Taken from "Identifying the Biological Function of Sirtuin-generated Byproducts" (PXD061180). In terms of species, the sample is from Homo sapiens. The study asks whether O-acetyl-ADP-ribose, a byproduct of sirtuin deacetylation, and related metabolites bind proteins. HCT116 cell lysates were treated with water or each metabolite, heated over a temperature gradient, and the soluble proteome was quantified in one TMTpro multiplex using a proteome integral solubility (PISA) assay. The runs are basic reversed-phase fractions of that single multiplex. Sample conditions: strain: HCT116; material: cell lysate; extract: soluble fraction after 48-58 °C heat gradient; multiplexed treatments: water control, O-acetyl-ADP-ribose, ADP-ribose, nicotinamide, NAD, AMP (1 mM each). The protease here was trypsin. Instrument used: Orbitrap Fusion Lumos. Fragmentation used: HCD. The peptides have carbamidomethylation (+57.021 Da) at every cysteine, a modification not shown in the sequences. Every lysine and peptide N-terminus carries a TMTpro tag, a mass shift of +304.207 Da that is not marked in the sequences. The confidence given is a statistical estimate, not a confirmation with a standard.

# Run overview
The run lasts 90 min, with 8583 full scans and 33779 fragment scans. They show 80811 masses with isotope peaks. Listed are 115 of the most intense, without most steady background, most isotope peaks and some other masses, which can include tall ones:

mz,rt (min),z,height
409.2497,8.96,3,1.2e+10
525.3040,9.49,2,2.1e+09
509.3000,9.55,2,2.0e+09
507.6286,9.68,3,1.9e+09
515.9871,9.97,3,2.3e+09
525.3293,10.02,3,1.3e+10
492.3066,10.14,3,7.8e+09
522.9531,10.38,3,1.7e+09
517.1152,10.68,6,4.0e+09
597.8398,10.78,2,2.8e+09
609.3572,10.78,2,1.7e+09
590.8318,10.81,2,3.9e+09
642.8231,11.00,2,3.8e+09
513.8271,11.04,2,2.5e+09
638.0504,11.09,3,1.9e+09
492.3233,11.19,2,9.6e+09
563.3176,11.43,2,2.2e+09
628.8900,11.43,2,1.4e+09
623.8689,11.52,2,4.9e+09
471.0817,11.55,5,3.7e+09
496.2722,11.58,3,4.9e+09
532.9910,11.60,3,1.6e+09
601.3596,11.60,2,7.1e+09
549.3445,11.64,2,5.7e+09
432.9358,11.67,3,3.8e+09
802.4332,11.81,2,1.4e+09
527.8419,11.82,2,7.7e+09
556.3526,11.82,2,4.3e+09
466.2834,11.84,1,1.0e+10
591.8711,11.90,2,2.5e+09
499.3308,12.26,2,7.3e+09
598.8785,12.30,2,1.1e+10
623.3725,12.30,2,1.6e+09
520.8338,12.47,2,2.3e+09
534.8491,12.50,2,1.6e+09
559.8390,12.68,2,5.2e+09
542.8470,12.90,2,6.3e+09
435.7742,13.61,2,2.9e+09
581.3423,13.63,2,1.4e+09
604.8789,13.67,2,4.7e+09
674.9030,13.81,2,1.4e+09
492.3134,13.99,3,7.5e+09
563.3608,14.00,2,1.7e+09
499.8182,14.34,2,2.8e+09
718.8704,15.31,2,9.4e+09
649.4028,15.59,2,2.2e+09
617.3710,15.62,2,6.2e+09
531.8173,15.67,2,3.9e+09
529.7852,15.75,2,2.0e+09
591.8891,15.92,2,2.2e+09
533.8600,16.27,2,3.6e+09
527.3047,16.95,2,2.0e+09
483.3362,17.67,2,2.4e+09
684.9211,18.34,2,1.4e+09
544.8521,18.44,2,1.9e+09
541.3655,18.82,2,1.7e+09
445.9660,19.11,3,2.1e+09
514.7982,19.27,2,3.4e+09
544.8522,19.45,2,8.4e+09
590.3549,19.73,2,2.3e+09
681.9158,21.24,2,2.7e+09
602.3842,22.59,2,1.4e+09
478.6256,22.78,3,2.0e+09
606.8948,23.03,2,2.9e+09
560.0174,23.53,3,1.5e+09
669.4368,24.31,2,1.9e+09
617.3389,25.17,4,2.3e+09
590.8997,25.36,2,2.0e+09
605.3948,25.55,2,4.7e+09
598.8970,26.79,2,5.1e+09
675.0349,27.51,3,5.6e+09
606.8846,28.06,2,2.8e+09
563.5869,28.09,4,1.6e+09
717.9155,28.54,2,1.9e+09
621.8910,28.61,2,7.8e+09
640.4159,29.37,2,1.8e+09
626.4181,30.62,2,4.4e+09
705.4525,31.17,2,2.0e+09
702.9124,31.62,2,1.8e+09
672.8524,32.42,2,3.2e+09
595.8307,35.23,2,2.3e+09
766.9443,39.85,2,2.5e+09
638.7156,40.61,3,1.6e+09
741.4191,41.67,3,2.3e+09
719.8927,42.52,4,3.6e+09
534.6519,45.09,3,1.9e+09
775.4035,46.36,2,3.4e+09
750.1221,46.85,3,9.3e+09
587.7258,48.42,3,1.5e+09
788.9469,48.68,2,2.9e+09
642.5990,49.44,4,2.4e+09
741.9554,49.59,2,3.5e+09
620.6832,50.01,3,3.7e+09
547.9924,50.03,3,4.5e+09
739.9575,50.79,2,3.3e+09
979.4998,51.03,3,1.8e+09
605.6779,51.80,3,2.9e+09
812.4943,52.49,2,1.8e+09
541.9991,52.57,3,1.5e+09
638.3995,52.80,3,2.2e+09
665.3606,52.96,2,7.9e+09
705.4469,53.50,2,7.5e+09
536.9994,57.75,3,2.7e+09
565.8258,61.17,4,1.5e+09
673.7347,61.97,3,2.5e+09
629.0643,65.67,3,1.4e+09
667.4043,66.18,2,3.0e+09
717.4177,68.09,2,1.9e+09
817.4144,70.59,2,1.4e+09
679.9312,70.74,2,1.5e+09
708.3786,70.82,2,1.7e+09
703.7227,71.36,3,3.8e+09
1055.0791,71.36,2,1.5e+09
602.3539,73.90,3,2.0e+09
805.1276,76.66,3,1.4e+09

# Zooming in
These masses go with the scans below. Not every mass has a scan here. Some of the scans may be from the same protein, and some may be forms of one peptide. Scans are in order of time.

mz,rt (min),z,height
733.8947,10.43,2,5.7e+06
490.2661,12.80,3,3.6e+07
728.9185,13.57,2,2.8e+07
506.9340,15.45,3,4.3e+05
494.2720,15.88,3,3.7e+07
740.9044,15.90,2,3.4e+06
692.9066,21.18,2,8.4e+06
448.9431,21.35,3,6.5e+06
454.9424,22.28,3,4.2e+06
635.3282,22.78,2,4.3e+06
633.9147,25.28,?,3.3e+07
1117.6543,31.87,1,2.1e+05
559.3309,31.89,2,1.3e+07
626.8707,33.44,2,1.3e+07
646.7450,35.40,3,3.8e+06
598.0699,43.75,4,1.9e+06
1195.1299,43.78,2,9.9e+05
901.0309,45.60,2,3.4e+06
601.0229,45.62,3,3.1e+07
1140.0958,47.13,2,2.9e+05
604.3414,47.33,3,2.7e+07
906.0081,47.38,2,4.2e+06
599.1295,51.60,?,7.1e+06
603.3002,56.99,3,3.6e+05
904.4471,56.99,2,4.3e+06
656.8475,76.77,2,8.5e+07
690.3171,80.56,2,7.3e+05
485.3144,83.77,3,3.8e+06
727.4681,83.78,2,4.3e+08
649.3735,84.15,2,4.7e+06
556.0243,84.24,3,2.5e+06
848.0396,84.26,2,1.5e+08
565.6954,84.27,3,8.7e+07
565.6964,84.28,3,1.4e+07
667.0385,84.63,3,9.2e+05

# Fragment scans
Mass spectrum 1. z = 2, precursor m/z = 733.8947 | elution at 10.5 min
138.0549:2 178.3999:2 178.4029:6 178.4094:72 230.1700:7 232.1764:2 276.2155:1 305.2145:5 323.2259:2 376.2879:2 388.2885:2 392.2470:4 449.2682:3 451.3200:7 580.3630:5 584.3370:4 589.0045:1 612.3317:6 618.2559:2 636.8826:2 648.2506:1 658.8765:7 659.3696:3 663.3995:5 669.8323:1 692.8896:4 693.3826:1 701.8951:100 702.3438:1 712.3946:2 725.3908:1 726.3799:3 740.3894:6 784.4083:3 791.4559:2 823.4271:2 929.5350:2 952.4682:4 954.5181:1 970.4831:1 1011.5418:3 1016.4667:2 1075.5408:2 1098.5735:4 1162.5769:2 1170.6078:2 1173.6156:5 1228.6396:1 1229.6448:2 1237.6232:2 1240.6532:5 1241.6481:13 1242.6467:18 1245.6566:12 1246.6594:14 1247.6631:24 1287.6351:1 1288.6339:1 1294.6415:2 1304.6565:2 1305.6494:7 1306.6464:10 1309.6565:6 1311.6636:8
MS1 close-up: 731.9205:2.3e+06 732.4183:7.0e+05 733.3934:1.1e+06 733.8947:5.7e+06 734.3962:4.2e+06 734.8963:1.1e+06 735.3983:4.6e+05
Ions assigned: y1 at 451.3200, y2 at 580.3630, y6 at 1075.5408, b1 at 392.2470, b2 at 449.2682, b3 at 612.3317, b4 at 740.3894, b6 at 1016.4667, y3-CH4SO at 663.3995, y4-CH4SO at 791.4559, y5-CH4SO at 954.5181, y6-CH4SO at 1011.5418, b5-CH4SO at 823.4271, b6-CH4SO at 952.4682, a3 at 584.3370, a4 at 712.3946, p-CH4SO++ at 701.8951, intact tag at 305.2145
Call: SGYQM(ox)EK
Confidence: probable, 90%

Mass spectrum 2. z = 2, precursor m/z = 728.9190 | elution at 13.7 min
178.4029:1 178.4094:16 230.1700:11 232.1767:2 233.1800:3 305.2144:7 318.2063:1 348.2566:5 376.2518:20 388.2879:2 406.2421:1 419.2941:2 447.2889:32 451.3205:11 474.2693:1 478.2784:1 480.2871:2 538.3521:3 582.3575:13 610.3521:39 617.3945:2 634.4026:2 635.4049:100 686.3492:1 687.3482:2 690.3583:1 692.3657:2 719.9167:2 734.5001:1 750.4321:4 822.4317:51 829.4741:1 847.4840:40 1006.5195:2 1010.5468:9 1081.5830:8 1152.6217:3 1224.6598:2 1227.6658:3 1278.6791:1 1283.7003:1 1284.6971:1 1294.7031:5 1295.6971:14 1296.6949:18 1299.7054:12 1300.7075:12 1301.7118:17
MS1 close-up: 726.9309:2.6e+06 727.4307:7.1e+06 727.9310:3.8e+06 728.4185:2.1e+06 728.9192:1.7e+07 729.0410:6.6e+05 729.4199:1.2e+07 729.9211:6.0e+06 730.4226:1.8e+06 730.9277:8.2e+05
Ions assigned: y1 at 451.3205, y2 at 538.3521, y3 at 635.4049, y4 at 750.4321, y5 at 847.4840, y6 at 1010.5468, y7 at 1081.5830, b1 at 376.2518, b2 at 447.2889, b3 at 610.3521, b5 at 822.4317, b7 at 1006.5195, y3-H2O at 617.3945, y5-H2O at 829.4741, a1 at 348.2566, a2 at 419.2941, a3 at 582.3575, p-H2O++ at 719.9167, intact tag at 305.2144
Call: AAYPDPSK
Confidence: confident, 99%

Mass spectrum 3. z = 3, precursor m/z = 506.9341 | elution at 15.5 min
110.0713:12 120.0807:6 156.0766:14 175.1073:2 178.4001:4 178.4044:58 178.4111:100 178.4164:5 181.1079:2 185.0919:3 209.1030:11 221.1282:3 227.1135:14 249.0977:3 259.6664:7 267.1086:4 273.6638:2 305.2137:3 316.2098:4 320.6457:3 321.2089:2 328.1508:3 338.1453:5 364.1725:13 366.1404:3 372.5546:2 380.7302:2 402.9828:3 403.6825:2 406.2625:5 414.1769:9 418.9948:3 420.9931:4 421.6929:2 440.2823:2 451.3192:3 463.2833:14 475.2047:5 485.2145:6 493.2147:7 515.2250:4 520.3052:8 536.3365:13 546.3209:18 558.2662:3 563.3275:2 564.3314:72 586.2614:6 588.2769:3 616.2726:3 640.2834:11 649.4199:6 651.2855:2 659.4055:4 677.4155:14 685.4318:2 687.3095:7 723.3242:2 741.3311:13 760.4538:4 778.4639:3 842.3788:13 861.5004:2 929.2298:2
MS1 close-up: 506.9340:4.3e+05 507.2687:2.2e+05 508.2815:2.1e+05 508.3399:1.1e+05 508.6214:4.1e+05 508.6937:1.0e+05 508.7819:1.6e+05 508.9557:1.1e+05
Ions assigned: y1 at 156.0766, y2 at 227.1135, y3 at 364.1725, y4 at 493.2147, y5 at 640.2834, y5++ at 320.6457, y6 at 741.3311, y7 at 842.3788, y7++ at 421.6929, b1 at 406.2625, b2 at 463.2833, b3 at 564.3314, b4 at 677.4155, b5 at 778.4639, y2-H2O at 209.1030, y4-H2O at 475.2047, y6-H2O at 723.3242, b3-H2O at 546.3209, b4-H2O at 659.4055, b5-H2O at 760.4538, b6-H2O at 861.5004, a3 at 536.3365, a4 at 649.4199, EH-H2O internal at 249.0977, EH internal at 267.1086, EHA internal at 338.1453, FEH internal at 414.1769, FEHA internal at 485.2145, TFEH internal at 515.2250, imm(H) at 110.0713, imm(F) at 120.0807, intact tag at 305.2137
Call: TGTITTFEHAH
Confidence: confident, 99%

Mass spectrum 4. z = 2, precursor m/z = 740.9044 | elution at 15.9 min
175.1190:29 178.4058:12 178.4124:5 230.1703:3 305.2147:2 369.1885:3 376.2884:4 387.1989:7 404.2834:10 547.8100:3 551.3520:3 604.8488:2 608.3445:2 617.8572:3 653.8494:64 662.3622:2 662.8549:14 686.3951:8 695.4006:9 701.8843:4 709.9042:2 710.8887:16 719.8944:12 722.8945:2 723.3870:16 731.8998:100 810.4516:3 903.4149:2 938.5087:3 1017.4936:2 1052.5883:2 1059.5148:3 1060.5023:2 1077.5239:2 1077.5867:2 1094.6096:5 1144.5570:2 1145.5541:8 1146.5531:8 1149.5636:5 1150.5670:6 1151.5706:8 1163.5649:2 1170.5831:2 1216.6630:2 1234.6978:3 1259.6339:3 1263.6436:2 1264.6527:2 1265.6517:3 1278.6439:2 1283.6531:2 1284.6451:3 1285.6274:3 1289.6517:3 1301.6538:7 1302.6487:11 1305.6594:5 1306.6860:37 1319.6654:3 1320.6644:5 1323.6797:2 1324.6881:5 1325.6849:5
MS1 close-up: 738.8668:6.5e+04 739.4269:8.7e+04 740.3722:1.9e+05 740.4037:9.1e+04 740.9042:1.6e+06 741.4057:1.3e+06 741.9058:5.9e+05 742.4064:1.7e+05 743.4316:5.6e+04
Ions assigned: y1 at 175.1190, y3 at 387.1989, y8 at 1077.5239, b1 at 404.2834, b2 at 551.3520, b4 at 810.4516, b5 at 938.5087, b6 at 1094.6096, b6++ at 547.8100, b8 at 1306.6860, b8++ at 653.8494, y3-H2O at 369.1885, y8-H2O at 1059.5148, y8-NH3 at 1060.5023, b6-NH3 at 1077.5867, a1 at 376.2884, p-H2O++ at 731.8998, intact tag at 305.2147
Call: VFCVQRPDR
Confidence: probable, 95%

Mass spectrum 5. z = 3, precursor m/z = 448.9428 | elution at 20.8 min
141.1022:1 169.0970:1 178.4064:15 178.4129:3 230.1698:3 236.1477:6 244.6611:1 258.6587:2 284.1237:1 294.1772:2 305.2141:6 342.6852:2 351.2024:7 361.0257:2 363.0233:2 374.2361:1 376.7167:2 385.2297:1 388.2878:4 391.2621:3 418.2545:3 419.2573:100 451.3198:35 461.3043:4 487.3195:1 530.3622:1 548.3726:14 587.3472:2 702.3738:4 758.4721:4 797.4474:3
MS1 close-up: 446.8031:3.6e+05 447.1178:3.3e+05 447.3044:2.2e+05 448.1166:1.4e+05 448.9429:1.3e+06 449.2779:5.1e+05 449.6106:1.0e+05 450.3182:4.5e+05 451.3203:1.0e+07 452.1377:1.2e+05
Ions assigned: y1 at 451.3198, y2 at 548.3726, y4 at 758.4721, b1 at 419.2573, b3 at 587.3472, b5 at 797.4474, y2-H2O at 530.3622, a1 at 391.2621, PA-CO internal at 141.1022, PA internal at 169.0970, intact tag at 305.2141
Call: NPAD(-h2o)LPK
Confidence: likely, 80%

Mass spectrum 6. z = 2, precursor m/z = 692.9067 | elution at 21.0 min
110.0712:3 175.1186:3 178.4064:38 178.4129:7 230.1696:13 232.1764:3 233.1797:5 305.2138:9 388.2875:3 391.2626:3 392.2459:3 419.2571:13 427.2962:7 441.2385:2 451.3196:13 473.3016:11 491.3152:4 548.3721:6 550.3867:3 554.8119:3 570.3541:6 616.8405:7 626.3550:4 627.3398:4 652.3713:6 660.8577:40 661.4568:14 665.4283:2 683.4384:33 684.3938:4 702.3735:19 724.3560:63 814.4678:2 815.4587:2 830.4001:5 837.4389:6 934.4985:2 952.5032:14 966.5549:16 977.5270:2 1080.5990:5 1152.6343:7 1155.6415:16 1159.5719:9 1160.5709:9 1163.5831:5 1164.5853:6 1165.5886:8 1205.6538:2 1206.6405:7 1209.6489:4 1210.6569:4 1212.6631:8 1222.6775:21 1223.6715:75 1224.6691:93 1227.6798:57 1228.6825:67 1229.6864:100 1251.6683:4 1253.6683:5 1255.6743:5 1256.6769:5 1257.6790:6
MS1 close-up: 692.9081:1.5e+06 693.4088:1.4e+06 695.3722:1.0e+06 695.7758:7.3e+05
Ions assigned: y1 at 451.3196, y2 at 548.3721, y3 at 661.4568, y6 at 966.5549, b1 at 419.2571, b4 at 724.3560, b5 at 837.4389, b6 at 934.4985, a1 at 391.2626, p-NH3++ at 684.3938, intact tag at 305.2138
Call: NPADLPK with a sodium ion in place of a proton (+21.982 Da) (unlocalised)
Confidence: probable, 90%

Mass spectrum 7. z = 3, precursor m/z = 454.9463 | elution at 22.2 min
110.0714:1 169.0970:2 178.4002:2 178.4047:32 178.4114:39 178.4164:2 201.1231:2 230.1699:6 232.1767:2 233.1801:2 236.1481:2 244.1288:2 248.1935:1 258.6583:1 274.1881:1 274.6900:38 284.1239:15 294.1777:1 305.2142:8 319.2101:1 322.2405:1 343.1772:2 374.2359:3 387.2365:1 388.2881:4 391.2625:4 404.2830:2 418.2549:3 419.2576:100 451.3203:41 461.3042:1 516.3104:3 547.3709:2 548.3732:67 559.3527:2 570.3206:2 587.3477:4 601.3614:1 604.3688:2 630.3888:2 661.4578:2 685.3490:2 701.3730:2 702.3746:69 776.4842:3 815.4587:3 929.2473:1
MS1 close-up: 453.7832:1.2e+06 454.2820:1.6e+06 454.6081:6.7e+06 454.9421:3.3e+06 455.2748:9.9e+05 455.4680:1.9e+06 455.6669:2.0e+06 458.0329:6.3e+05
Relative to scan 6, the neutral mass is about 21.98 Da lighter. Shared peaks include that scan's b1, y1, y2 and y3. Moved by the same mass: that scan's b4 to 702.3746, b5 to 815.4587.
Ions assigned: y1 at 451.3203, y2 at 548.3732, y2++ at 274.6900, y3 at 661.4578, y4 at 776.4842, b1 at 419.2576, b2 at 516.3104, b3 at 587.3477, b4 at 702.3746, b5 at 815.4587, b3-NH3 at 570.3206, b4-NH3 at 685.3490, a1 at 391.2625, a3 at 559.3527, PA internal at 169.0970, PAD internal at 284.1239, intact tag at 305.2142
Call: NPADLPK
Confidence: confident, 99%

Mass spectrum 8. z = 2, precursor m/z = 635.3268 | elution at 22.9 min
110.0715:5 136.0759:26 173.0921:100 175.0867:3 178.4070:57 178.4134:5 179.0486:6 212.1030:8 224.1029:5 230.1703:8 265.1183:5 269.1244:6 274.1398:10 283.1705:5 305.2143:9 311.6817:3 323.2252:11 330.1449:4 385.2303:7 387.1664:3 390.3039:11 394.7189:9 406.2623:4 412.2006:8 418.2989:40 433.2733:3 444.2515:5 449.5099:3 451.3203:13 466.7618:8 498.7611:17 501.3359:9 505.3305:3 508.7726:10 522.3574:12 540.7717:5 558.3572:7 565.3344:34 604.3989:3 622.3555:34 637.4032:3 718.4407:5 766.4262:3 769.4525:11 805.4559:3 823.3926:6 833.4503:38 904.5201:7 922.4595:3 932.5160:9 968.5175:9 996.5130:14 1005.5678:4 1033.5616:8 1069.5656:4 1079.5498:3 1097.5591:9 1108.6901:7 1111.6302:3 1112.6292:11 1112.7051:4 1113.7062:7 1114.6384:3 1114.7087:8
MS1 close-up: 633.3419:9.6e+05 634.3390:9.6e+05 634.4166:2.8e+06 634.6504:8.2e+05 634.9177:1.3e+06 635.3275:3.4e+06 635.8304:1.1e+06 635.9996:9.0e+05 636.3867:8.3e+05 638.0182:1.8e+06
Ions assigned: y2 at 173.0921, y3 at 274.1398, b1 at 418.2989, b2 at 565.3344, b3 at 622.3555, b5 at 833.4503, b6 at 996.5130, b7 at 1097.5591, b2-CH4SO at 501.3359, b3-CH4SO at 558.3572, b5-CH4SO at 769.4525, b6-CH4SO at 932.5160, b7-CH4SO at 1033.5616, b7-H2O at 1079.5498, a1 at 390.3039, a5 at 805.4559, a6 at 968.5175, a7 at 1069.5656, PN internal at 212.1030, YT internal at 265.1183, GPN internal at 269.1244, imm(Y) at 136.0759, intact tag at 305.2143
Call: IM(ox)GPNYTPG
Confidence: confident, 99%

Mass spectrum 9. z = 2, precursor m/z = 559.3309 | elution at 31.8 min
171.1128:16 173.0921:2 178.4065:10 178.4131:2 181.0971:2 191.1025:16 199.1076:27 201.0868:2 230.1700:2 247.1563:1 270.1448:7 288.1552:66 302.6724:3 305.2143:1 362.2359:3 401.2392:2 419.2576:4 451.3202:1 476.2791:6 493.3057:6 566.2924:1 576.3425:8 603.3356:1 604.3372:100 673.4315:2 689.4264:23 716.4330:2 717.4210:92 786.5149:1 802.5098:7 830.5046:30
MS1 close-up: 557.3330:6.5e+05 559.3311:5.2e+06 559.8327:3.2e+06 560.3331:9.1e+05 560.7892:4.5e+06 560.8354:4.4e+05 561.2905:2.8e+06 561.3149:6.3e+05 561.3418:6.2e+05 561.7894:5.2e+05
Ions assigned: y2 at 191.1025, y3 at 288.1552, y4 at 401.2392, b1 at 362.2359, b2 at 419.2576, b3 at 476.2791, b4 at 604.3372, b5 at 717.4210, b6 at 830.5046, y2-H2O at 173.0921, y3-H2O at 270.1448, a4 at 576.3425, a5 at 689.4264, a6 at 802.5098, PT-CO internal at 171.1128, PT-H2O internal at 181.0971, PT internal at 199.1076, intact tag at 305.2143
Call: GGGQIIPTA
Confidence: confident, 99%

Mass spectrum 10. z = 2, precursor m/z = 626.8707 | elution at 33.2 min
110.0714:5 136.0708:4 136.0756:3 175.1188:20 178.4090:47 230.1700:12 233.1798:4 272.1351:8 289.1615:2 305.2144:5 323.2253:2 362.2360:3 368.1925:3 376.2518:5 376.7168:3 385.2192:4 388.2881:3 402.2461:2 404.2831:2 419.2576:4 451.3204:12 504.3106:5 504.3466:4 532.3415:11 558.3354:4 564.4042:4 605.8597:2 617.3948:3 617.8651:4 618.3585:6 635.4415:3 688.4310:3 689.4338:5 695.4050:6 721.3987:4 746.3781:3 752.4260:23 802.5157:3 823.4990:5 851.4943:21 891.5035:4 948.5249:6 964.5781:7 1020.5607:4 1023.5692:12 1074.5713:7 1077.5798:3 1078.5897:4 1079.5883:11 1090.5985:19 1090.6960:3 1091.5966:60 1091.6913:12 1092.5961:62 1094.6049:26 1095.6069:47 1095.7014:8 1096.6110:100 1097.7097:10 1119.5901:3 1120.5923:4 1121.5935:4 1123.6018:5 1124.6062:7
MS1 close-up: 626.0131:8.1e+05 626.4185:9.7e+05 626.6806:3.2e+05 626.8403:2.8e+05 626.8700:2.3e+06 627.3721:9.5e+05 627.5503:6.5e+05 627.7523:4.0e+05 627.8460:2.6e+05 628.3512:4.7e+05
Ions assigned: y1 at 175.1188, y2 at 289.1615, y3 at 402.2461, y5 at 558.3354, y6 at 721.3987, y8 at 891.5035, b1 at 362.2360, b2 at 419.2576, b3 at 532.3415, b4 at 695.4050, b5 at 752.4260, b6 at 851.4943, b7 at 964.5781, y2-NH3 at 272.1351, y3-NH3 at 385.2192, a3 at 504.3466, a6 at 823.4990, p-H2O++ at 617.8651, p-NH3++ at 618.3585, imm(Y) at 136.0756, intact tag at 305.2144
Call: GGIYGVLNR
Confidence: confident, 99%

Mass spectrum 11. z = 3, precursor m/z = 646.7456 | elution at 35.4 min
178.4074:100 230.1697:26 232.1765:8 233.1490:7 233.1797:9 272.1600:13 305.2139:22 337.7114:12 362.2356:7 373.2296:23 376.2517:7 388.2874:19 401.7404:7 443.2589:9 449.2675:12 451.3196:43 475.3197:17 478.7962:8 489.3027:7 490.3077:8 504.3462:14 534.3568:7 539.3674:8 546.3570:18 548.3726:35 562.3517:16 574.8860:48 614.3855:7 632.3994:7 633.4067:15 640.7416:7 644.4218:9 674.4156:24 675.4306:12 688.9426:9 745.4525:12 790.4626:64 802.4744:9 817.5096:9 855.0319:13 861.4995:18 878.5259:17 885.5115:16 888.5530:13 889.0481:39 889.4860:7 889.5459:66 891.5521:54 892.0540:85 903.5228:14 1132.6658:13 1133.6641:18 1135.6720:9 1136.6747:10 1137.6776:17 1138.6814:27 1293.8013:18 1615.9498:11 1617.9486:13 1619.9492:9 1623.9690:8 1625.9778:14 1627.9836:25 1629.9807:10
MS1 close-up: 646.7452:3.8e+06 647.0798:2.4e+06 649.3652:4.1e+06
Ions assigned: y1 at 451.3196, y2 at 548.3726, y4++ at 539.3674, y5++ at 574.8860, y6++ at 632.3994, y7++ at 688.9426, b1 at 362.2356, b2 at 449.2675, b3 at 562.3517, b4 at 675.4306, b5 at 790.4626, b6 at 861.4995, b7 at 1293.8013, a3 at 534.3568, p-H2O+++ at 640.7416, intact tag at 305.2139
Call: GSILDAKPPK
Confidence: confident, 99%

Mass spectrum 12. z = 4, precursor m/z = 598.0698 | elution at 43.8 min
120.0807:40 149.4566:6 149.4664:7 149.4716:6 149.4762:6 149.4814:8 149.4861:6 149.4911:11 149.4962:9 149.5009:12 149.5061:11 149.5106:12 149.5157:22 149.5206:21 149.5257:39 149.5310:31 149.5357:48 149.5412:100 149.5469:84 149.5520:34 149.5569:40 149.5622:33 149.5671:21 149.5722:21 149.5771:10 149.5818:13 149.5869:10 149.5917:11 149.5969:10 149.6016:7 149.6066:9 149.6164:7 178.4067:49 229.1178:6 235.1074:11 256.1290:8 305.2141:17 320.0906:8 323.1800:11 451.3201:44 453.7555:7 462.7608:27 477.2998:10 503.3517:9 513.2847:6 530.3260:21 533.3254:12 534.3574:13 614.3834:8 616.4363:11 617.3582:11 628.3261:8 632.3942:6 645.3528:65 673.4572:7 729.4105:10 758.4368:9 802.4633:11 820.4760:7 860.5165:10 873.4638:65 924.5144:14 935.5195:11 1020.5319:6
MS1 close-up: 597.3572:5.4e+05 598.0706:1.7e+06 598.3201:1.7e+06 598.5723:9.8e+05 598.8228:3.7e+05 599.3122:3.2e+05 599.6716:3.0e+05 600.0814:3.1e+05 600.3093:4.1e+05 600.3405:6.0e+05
Ions assigned: y1 at 451.3201, y5 at 924.5144, y5++ at 462.7608, y6++ at 513.2847, b2 at 530.3260, b3 at 645.3528, b4 at 758.4368, b5 at 873.4638, b6 at 1020.5319, y2-CH4SO at 534.3574, y5-CH4SO at 860.5165, y5-H2O++ at 453.7555, b3-NH3 at 628.3261, a3 at 617.3582, imm(F) at 120.0807, intact tag at 305.2141
Call: PQDIDFATTATPTQM(ox)K
Confidence: confident, 98%

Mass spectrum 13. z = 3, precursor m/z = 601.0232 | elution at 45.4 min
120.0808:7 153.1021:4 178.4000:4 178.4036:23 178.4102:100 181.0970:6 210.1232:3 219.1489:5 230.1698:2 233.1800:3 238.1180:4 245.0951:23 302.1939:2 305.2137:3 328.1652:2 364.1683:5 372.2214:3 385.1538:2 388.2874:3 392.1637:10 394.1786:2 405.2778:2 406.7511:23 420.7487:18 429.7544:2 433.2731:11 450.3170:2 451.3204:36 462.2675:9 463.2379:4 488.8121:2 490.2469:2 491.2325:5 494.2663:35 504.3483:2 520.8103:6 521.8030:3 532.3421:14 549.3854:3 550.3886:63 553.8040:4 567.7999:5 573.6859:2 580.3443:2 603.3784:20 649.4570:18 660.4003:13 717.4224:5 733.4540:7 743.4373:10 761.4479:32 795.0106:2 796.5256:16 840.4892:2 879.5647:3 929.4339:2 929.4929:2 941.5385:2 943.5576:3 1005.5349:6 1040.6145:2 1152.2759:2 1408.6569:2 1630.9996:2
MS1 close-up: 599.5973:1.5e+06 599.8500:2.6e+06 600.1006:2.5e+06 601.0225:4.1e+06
Ions assigned: y1 at 451.3204, y2 at 550.3886, y3 at 649.4570, y4 at 796.5256, y5 at 943.5576, y6 at 1040.6145, y6++ at 520.8103, b1 at 433.2731, b2 at 532.3421, b3 at 603.3784, b4 at 660.4003, b5 at 761.4479, b7 at 1005.5349, y5-CH4SO at 879.5647, y6-CH4SO++ at 488.8121, b5-H2O at 743.4373, b6-H2O at 840.4892, b7-CH4SO at 941.5385, a1 at 405.2778, a2 at 504.3483, a5 at 733.4540, PM(ox) internal at 245.0951, PM(ox)F internal at 392.1637, M(ox)FV internal at 394.1786, PM(ox)FV internal at 491.2325, imm(F) at 120.0808, intact tag at 305.2137
Call: QVAGTPM(ox)FVVK
Confidence: confident, 99%

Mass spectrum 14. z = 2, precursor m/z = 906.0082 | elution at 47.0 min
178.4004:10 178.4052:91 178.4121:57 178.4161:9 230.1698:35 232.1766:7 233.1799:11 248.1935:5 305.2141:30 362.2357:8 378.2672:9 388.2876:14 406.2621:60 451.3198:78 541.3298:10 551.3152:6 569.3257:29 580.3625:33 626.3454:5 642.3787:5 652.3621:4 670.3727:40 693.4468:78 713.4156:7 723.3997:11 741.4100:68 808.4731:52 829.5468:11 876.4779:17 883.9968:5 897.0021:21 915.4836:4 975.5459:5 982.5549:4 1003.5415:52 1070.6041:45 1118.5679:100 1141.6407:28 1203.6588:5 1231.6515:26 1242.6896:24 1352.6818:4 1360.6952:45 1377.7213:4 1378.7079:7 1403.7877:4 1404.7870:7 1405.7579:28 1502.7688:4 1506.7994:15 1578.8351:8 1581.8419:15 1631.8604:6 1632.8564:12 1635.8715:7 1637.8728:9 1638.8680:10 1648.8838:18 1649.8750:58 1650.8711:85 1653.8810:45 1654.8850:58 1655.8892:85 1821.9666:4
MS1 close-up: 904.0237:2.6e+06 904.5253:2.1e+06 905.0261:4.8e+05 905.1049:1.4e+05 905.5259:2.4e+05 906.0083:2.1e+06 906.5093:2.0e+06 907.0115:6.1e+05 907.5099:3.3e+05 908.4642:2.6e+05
Ions assigned: y1 at 451.3198, y2 at 580.3625, y3 at 693.4468, y4 at 808.4731, y6 at 1070.6041, y7 at 1141.6407, y8 at 1242.6896, y9 at 1405.7579, b1 at 406.2621, b2 at 569.3257, b3 at 670.3727, b4 at 741.4100, b6 at 1003.5415, b7 at 1118.5679, b8 at 1231.6515, b9 at 1360.6952, b2-H2O at 551.3152, b3-H2O at 652.3621, b4-H2O at 723.3997, a1 at 378.2672, a2 at 541.3298, a3 at 642.3787, a4 at 713.4156, a6 at 975.5459, a8 at 1203.6588, p-H2O++ at 897.0021, intact tag at 305.2141
Call: TYTAYVDLEK
Confidence: confident, 99%

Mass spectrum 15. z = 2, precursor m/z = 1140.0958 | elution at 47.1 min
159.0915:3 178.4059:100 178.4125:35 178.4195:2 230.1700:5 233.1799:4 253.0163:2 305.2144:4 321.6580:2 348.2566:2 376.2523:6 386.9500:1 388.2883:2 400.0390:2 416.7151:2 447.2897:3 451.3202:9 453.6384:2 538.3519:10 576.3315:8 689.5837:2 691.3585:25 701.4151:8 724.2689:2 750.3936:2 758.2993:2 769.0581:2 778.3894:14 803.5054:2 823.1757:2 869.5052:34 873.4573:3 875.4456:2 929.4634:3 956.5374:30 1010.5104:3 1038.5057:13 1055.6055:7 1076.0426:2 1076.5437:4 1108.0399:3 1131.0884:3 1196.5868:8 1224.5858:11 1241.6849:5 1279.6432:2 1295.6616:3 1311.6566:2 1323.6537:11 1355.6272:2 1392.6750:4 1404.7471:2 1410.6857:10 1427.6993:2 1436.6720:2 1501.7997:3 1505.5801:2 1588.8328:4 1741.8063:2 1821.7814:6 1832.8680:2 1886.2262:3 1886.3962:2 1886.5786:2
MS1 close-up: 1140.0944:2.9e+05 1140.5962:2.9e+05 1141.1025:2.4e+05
Ions assigned: y1 at 451.3202, y2 at 538.3519, y3 at 701.4151, y5 at 869.5052, y6 at 956.5374, y7 at 1055.6055, y8 at 1241.6849, y9 at 1404.7471, y10 at 1501.7997, y11 at 1588.8328, b1 at 376.2523, b2 at 447.2897, b3 at 576.3315, b4 at 691.3585, b5 at 778.3894, b6 at 875.4456, b7 at 1038.5057, b8 at 1224.5858, b9 at 1323.6537, b10 at 1410.6857, b10-H2O at 1392.6750, a1 at 348.2566, a5 at 750.3936, a7 at 1010.5104, a8 at 1196.5868, a9 at 1295.6616, p-H2O++ at 1131.0884, imm(W) at 159.0915, intact tag at 305.2144
Call: AAEDSPYWVSPAYSK
Confidence: confident, 99%

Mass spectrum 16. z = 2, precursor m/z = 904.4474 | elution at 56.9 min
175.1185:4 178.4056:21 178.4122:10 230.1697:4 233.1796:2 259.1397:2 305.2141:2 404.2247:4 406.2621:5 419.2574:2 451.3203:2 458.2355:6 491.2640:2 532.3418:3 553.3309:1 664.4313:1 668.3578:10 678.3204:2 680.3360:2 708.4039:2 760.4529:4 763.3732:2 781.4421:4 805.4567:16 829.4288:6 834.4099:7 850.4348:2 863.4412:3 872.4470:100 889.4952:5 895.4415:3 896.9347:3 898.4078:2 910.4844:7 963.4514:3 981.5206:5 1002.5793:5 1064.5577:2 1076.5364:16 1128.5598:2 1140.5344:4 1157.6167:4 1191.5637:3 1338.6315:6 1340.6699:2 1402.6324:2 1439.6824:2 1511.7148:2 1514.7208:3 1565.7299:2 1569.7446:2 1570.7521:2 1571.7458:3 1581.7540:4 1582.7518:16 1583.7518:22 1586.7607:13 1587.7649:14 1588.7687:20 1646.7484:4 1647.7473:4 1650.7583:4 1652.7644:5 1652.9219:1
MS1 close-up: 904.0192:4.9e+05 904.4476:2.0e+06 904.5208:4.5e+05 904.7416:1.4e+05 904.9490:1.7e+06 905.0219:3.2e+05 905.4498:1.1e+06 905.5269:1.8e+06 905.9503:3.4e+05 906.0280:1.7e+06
Ions assigned: y1 at 175.1185, y3 at 404.2247, y5 at 680.3360, y7 at 898.4078, y9 at 1140.5344, y11 at 1402.6324, b1 at 406.2621, b2 at 553.3309, b3 at 668.3578, b4 at 781.4421, b5 at 910.4844, b6 at 981.5206, b7 at 1128.5598, y2-NH3 at 259.1397, y6-CH4SO at 763.3732, y7-CH4SO at 834.4099, y8-CH4SO at 963.4514, y9-CH4SO at 1076.5364, y10-CH4SO at 1191.5637, y11-CH4SO at 1338.6315, b7-CH4SO at 1064.5577, b9-CH4SO at 1340.6699, b10-H2O at 1514.7208, p-CH4SO++ at 872.4470, p-H2O++ at 895.4415, intact tag at 305.2141
Call: TFDLEAM(ox)FEQTR
Confidence: probable, 90%

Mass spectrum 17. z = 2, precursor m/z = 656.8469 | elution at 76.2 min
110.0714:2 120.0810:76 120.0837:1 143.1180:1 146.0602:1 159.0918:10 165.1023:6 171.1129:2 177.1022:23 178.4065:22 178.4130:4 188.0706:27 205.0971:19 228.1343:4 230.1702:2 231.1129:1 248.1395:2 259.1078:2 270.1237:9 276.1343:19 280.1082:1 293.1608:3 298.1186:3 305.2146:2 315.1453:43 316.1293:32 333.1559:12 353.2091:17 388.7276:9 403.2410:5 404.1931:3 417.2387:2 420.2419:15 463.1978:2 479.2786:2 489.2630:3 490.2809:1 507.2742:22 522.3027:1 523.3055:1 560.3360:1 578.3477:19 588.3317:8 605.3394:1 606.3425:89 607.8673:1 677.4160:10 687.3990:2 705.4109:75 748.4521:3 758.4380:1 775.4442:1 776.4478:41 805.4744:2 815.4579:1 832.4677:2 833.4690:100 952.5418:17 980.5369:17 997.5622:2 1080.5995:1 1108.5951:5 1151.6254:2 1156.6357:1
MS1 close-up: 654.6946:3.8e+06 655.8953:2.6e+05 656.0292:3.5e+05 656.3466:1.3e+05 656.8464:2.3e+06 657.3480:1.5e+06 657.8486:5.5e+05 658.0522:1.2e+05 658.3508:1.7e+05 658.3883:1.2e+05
Ions assigned: y1 at 205.0971, y2 at 333.1559, b1 at 420.2419, b2 at 507.2742, b3 at 606.3425, b4 at 705.4109, b5 at 776.4478, b6 at 833.4690, b7 at 980.5369, b8 at 1108.5951, y2-H2O at 315.1453, y2-NH3 at 316.1293, y3-NH3 at 463.1978, b2-H2O at 489.2630, b3-H2O at 588.3317, b4-H2O at 687.3990, b5-H2O at 758.4380, b6-H2O at 815.4579, a2 at 479.2786, a3 at 578.3477, a4 at 677.4160, a5 at 748.4521, a6 at 805.4744, a7 at 952.5418, a8 at 1080.5995, VA-CO internal at 143.1180, VA internal at 171.1129, VAG internal at 228.1343, FQ-CO internal at 248.1395, FQ internal at 276.1343, AGFQ internal at 404.1931, imm(F) at 120.0810, imm(W) at 159.0918, intact tag at 305.2146
Call: DSVVAGFQW
Confidence: confident, 99%

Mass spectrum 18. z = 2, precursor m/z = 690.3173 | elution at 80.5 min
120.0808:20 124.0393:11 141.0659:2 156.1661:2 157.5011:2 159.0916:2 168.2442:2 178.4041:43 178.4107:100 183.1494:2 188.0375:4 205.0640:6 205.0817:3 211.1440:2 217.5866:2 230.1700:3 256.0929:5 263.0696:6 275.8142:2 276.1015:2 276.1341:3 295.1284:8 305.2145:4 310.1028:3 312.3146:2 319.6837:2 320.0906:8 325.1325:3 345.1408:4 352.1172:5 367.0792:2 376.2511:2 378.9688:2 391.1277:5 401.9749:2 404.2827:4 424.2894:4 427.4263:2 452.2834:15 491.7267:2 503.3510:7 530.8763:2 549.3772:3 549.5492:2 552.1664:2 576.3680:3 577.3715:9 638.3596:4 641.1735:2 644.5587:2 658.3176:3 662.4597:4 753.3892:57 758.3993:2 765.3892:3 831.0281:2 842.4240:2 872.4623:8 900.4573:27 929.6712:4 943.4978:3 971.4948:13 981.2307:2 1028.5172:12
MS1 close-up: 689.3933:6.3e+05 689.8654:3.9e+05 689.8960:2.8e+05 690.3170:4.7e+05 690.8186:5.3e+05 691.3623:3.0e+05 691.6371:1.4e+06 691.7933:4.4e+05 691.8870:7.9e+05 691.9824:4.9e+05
Ions assigned: y2 at 205.0817, y3 at 352.1172, b1 at 452.2834, b2 at 638.3596, b3 at 753.3892, b4 at 900.4573, b5 at 971.4948, b6 at 1028.5172, y4-CH4SO at 345.1408, y4-H2O at 391.1277, a1 at 424.2894, a4 at 872.4623, a5 at 943.4978, p-CH4SO++ at 658.3176, AGM(ox) internal at 276.1015, FAG internal at 276.1341, GM(ox)D internal at 320.0906, imm(F) at 120.0808, imm(W) at 159.0916, intact tag at 305.2145
Call: FWDFAGM(ox)DA
Confidence: confident, 99%

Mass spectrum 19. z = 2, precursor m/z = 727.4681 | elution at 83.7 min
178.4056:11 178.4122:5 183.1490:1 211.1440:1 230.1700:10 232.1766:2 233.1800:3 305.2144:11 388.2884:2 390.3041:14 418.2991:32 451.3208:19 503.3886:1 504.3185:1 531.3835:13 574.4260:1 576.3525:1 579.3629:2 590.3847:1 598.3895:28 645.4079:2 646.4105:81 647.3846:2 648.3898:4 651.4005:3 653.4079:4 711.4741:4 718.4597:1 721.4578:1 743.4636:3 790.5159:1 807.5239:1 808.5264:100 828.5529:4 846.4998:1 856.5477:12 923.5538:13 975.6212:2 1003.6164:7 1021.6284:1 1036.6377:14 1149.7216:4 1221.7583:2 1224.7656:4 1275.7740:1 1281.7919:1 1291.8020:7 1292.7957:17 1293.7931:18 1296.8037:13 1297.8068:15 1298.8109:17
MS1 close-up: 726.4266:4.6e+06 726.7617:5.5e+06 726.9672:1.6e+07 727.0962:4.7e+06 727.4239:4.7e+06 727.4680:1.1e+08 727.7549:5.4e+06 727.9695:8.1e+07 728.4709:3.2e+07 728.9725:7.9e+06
Ions assigned: y1 at 451.3208, y2 at 598.3895, y3 at 711.4741, y4 at 808.5264, y5 at 923.5538, y6 at 1036.6377, b1 at 418.2991, b2 at 531.3835, b3 at 646.4105, b4 at 743.4636, b5 at 856.5477, b6 at 1003.6164, y4-H2O at 790.5159, a1 at 390.3041, a2 at 503.3886, a5 at 828.5529, a6 at 975.6212, p-H2O++ at 718.4597, PI-CO internal at 183.1490, PI internal at 211.1440, intact tag at 305.2144
Call: ILDPIFK
Confidence: confident, 99%

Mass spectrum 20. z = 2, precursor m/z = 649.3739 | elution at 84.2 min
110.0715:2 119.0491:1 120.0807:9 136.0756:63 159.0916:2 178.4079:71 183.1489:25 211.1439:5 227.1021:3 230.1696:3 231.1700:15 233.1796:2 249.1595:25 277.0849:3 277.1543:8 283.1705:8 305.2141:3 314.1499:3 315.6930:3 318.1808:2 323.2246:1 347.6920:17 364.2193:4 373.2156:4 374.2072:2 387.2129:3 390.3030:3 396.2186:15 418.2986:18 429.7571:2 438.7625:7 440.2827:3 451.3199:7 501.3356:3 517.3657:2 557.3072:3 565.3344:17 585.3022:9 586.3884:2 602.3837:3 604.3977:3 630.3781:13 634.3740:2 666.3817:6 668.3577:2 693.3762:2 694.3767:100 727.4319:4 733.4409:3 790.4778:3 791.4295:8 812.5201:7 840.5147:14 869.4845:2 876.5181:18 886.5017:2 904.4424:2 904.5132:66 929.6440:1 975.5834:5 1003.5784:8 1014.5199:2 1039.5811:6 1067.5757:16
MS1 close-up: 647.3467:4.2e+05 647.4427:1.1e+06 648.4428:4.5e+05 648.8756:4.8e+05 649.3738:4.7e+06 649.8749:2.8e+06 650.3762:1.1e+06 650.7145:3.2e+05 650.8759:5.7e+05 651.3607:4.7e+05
Ions assigned: y2 at 231.1700, b1 at 418.2986, b2 at 565.3344, b3 at 694.3767, b4 at 791.4295, b5 at 904.5132, b6 at 1067.5757, b2-CH4SO at 501.3356, b3-CH4SO at 630.3781, b4-CH4SO at 727.4319, b5-CH4SO at 840.5147, b5-H2O at 886.5017, b6-CH4SO at 1003.5784, a1 at 390.3030, a3 at 666.3817, a5 at 876.5181, a6 at 1039.5811, PI-CO internal at 183.1489, PI internal at 211.1439, EP internal at 227.1021, IY-CO internal at 249.1595, M(ox)E internal at 277.0849, IY internal at 277.1543, PIY internal at 374.2072, imm(Y) at 136.0756, intact tag at 305.2141
Call: LM(ox)EPIYLV
Confidence: confident, 99%

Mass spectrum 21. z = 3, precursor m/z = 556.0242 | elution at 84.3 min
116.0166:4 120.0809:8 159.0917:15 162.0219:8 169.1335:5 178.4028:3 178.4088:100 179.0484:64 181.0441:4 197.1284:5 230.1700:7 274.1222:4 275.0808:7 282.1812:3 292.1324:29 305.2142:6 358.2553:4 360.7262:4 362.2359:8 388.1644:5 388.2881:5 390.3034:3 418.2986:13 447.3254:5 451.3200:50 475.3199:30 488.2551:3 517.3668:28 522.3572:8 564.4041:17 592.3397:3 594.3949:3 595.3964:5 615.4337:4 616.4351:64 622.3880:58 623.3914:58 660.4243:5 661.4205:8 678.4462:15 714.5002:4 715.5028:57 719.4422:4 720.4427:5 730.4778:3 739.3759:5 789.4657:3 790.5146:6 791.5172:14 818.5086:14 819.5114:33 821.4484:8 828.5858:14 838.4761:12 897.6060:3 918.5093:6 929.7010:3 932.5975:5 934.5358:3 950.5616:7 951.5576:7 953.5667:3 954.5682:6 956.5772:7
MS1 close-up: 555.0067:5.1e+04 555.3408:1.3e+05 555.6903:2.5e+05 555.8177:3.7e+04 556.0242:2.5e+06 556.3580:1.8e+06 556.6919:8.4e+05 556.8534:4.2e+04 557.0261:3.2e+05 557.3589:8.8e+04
Ions assigned: y1 at 451.3200, y2 at 564.4041, y3 at 678.4462, y4 at 838.4761, y5 at 951.5576, b1 at 418.2986, b2 at 517.3668, b3 at 616.4351, b4 at 715.5028, b5 at 828.5858, y3-NH3 at 661.4205, y4-NH3 at 821.4484, y5-NH3 at 934.5358, a1 at 390.3034, LCN internal at 388.1644, intact tag at 305.2142
Call: LVVVLCNLK
Confidence: confident, 99%

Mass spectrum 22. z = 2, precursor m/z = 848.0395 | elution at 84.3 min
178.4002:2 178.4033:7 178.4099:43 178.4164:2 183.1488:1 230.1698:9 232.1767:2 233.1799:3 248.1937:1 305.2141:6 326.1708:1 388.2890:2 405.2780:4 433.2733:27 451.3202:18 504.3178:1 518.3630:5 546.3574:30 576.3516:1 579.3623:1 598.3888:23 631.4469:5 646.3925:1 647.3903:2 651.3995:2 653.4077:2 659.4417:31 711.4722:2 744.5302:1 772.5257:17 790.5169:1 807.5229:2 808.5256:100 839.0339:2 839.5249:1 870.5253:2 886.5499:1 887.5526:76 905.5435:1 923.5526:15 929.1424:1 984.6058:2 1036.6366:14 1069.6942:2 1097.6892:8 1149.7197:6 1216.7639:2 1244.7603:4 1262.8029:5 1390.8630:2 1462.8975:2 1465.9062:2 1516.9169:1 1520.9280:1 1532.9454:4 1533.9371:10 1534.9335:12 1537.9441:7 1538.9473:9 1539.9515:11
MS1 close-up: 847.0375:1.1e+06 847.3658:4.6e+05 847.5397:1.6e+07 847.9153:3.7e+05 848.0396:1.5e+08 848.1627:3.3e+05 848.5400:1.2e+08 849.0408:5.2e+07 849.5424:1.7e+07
Relative to scan 19, the neutral mass is about 241.14 Da heavier. The peaks in common include that scan's y1, y2, y3, y4, y5 and y6. Moved by the same mass: scan 19's b1 to 659.4417 (b3 here), b2 to 772.5257 (b4 here), b3 to 887.5526 (b5 here), b4 to 984.6058 (b6 here), b5 to 1097.6892 (b7 here).
Ions assigned: y1 at 451.3202, y2 at 598.3888, y3 at 711.4722, y4 at 808.5256, y5 at 923.5526, y6 at 1036.6366, y7 at 1149.7197, y8 at 1262.8029, b1 at 433.2733, b2 at 546.3574, b3 at 659.4417, b4 at 772.5257, b5 at 887.5526, b6 at 984.6058, b7 at 1097.6892, b8 at 1244.7603, y4-H2O at 790.5169, y5-H2O at 905.5435, b5-NH3 at 870.5253, a1 at 405.2780, a2 at 518.3630, a3 at 631.4469, a4 at 744.5302, a7 at 1069.6942, a8 at 1216.7639, p-H2O++ at 839.0339, p-NH3++ at 839.5249, LDP internal at 326.1708, intact tag at 305.2141
Call: QLILDPIFK
Confidence: confident, 99%

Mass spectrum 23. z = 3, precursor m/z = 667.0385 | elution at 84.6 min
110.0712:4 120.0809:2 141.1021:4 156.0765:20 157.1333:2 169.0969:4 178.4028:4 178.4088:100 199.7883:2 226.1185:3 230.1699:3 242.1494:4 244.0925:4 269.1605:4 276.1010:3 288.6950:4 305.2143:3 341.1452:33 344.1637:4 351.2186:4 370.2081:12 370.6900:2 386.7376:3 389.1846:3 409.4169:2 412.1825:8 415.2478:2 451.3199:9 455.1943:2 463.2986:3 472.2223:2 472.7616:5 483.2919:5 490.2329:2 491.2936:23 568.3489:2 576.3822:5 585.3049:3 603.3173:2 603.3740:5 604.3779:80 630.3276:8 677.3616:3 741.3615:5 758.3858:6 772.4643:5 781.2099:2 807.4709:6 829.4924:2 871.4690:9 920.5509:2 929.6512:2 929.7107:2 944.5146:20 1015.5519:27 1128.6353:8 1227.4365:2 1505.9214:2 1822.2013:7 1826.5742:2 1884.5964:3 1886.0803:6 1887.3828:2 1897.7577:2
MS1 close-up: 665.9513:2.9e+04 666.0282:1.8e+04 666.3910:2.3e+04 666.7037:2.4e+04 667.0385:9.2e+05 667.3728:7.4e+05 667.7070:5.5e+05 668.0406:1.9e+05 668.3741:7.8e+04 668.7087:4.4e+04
Ions assigned: y1 at 156.0765, y2 at 269.1605, y3 at 370.2081, y4 at 483.2919, y4++ at 242.1494, y5 at 630.3276, y6 at 758.3858, y7 at 871.4690, b1 at 491.2936, b2 at 604.3779, b4 at 772.4643, b5 at 829.4924, b6 at 944.5146, b7 at 1015.5519, b8 at 1128.6353, y6-NH3 at 741.3615, y6-H2O++ at 370.6900, y7-CH4SO at 807.4709, y8-CH4SO at 920.5509, a1 at 463.2986, a2 at 576.3822, PA-CO internal at 141.1021, PA internal at 169.0969, PAG internal at 226.1185, AGD internal at 244.0925, QM(ox) internal at 276.1010, PAGD internal at 341.1452, LQM(ox) internal at 389.1846, PAGDA internal at 412.1825, QM(ox)IT internal at 490.2329, imm(H) at 110.0712, intact tag at 305.2143
Call: WLPAGDALLQM(ox)ITIH
Confidence: confident, 99%

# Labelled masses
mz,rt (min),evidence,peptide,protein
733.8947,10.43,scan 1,SGYQM(ox)EK,TRNT1
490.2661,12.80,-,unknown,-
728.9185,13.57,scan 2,AAYPDPSK,YARS1
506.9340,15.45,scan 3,TGTITTFEHAH,EEF2
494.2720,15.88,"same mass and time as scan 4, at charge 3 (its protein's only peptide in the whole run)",VFCVQRPDR,AAMP (rests on one peptide)
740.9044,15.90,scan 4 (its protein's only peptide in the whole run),VFCVQRPDR,AAMP (rests on one peptide)
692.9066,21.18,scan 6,"NPADLPK, carrying a sodium ion in place of a proton (+21.982 Da) at an undetermined site",EEF2
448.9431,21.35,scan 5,NPAD(-h2o)LPK (uncertain),"EEF2, if the peptide is right"
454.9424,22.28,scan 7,NPADLPK,EEF2
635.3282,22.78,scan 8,IM(ox)GPNYTPG,EEF2
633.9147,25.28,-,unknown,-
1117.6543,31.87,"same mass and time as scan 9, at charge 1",GGGQIIPTA,EEF2 (or a close relative)
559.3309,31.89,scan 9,GGGQIIPTA,EEF2 (or a close relative)
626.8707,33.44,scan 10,GGIYGVLNR,EEF2
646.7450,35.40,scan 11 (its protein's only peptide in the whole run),GSILDAKPPK,BBX (rests on one peptide)
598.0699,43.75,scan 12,PQDIDFATTATPTQM(ox)K,TRNT1
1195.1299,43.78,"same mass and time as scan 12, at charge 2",PQDIDFATTATPTQM(ox)K,TRNT1
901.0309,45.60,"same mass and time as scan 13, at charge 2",QVAGTPM(ox)FVVK,EEF2
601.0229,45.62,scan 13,QVAGTPM(ox)FVVK,EEF2
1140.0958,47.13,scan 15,AAEDSPYWVSPAYSK,WDR70
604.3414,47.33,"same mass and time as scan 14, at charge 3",TYTAYVDLEK,YARS1
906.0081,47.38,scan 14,TYTAYVDLEK,YARS1
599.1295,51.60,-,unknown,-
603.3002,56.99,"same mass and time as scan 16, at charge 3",TFDLEAM(ox)FEQTR,WDR70
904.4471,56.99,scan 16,TFDLEAM(ox)FEQTR,WDR70
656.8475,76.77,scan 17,DSVVAGFQW,EEF2
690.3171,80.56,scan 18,FWDFAGM(ox)DA,WDR70
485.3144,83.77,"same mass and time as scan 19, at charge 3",ILDPIFK,EEF2
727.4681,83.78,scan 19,ILDPIFK,EEF2
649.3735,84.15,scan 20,LM(ox)EPIYLV,EEF2
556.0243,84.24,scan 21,LVVVLCNLK,YARS1
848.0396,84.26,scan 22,QLILDPIFK,EEF2
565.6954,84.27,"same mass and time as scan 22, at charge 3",QLILDPIFK,EEF2
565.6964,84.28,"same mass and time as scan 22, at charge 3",QLILDPIFK,EEF2
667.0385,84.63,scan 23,WLPAGDALLQM(ox)ITIH,EEF2

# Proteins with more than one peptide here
- Scans 1 and 12: 2 peptides of CCA tRNA nucleotidyltransferase 1, mitochondrial (TRNT1, Q96Q11). These scans cover residues 75-90 and 418-424 of its 434 residues.
- Scans 2, 14 and 21: 3 peptides of Tyrosine--tRNA ligase, cytoplasmic (YARS1, P54577). These scans cover residues 288-297, 339-346 and 419-427 of its 528 residues.
- Scans 3, 6, 7, 8, 9, 10, 13, 17, 19, 20, 22 and 23: 11 peptides of Elongation factor 2 (EEF2, P13639). These scans cover residues 291-299, 343-357, 429-437, 482-492, 513-519, 677-685, 717-725, 740-747, 757-765 and 775-785 of its 858 residues. 1 of the peptides could also come from a close relative. Scan 5 may belong here too.
- Scans 15, 16 and 18: 3 peptides of WD repeat-containing protein 70 (WDR70, Q9NW82). These scans cover residues 36-47, 208-216 and 612-626 of its 654 residues.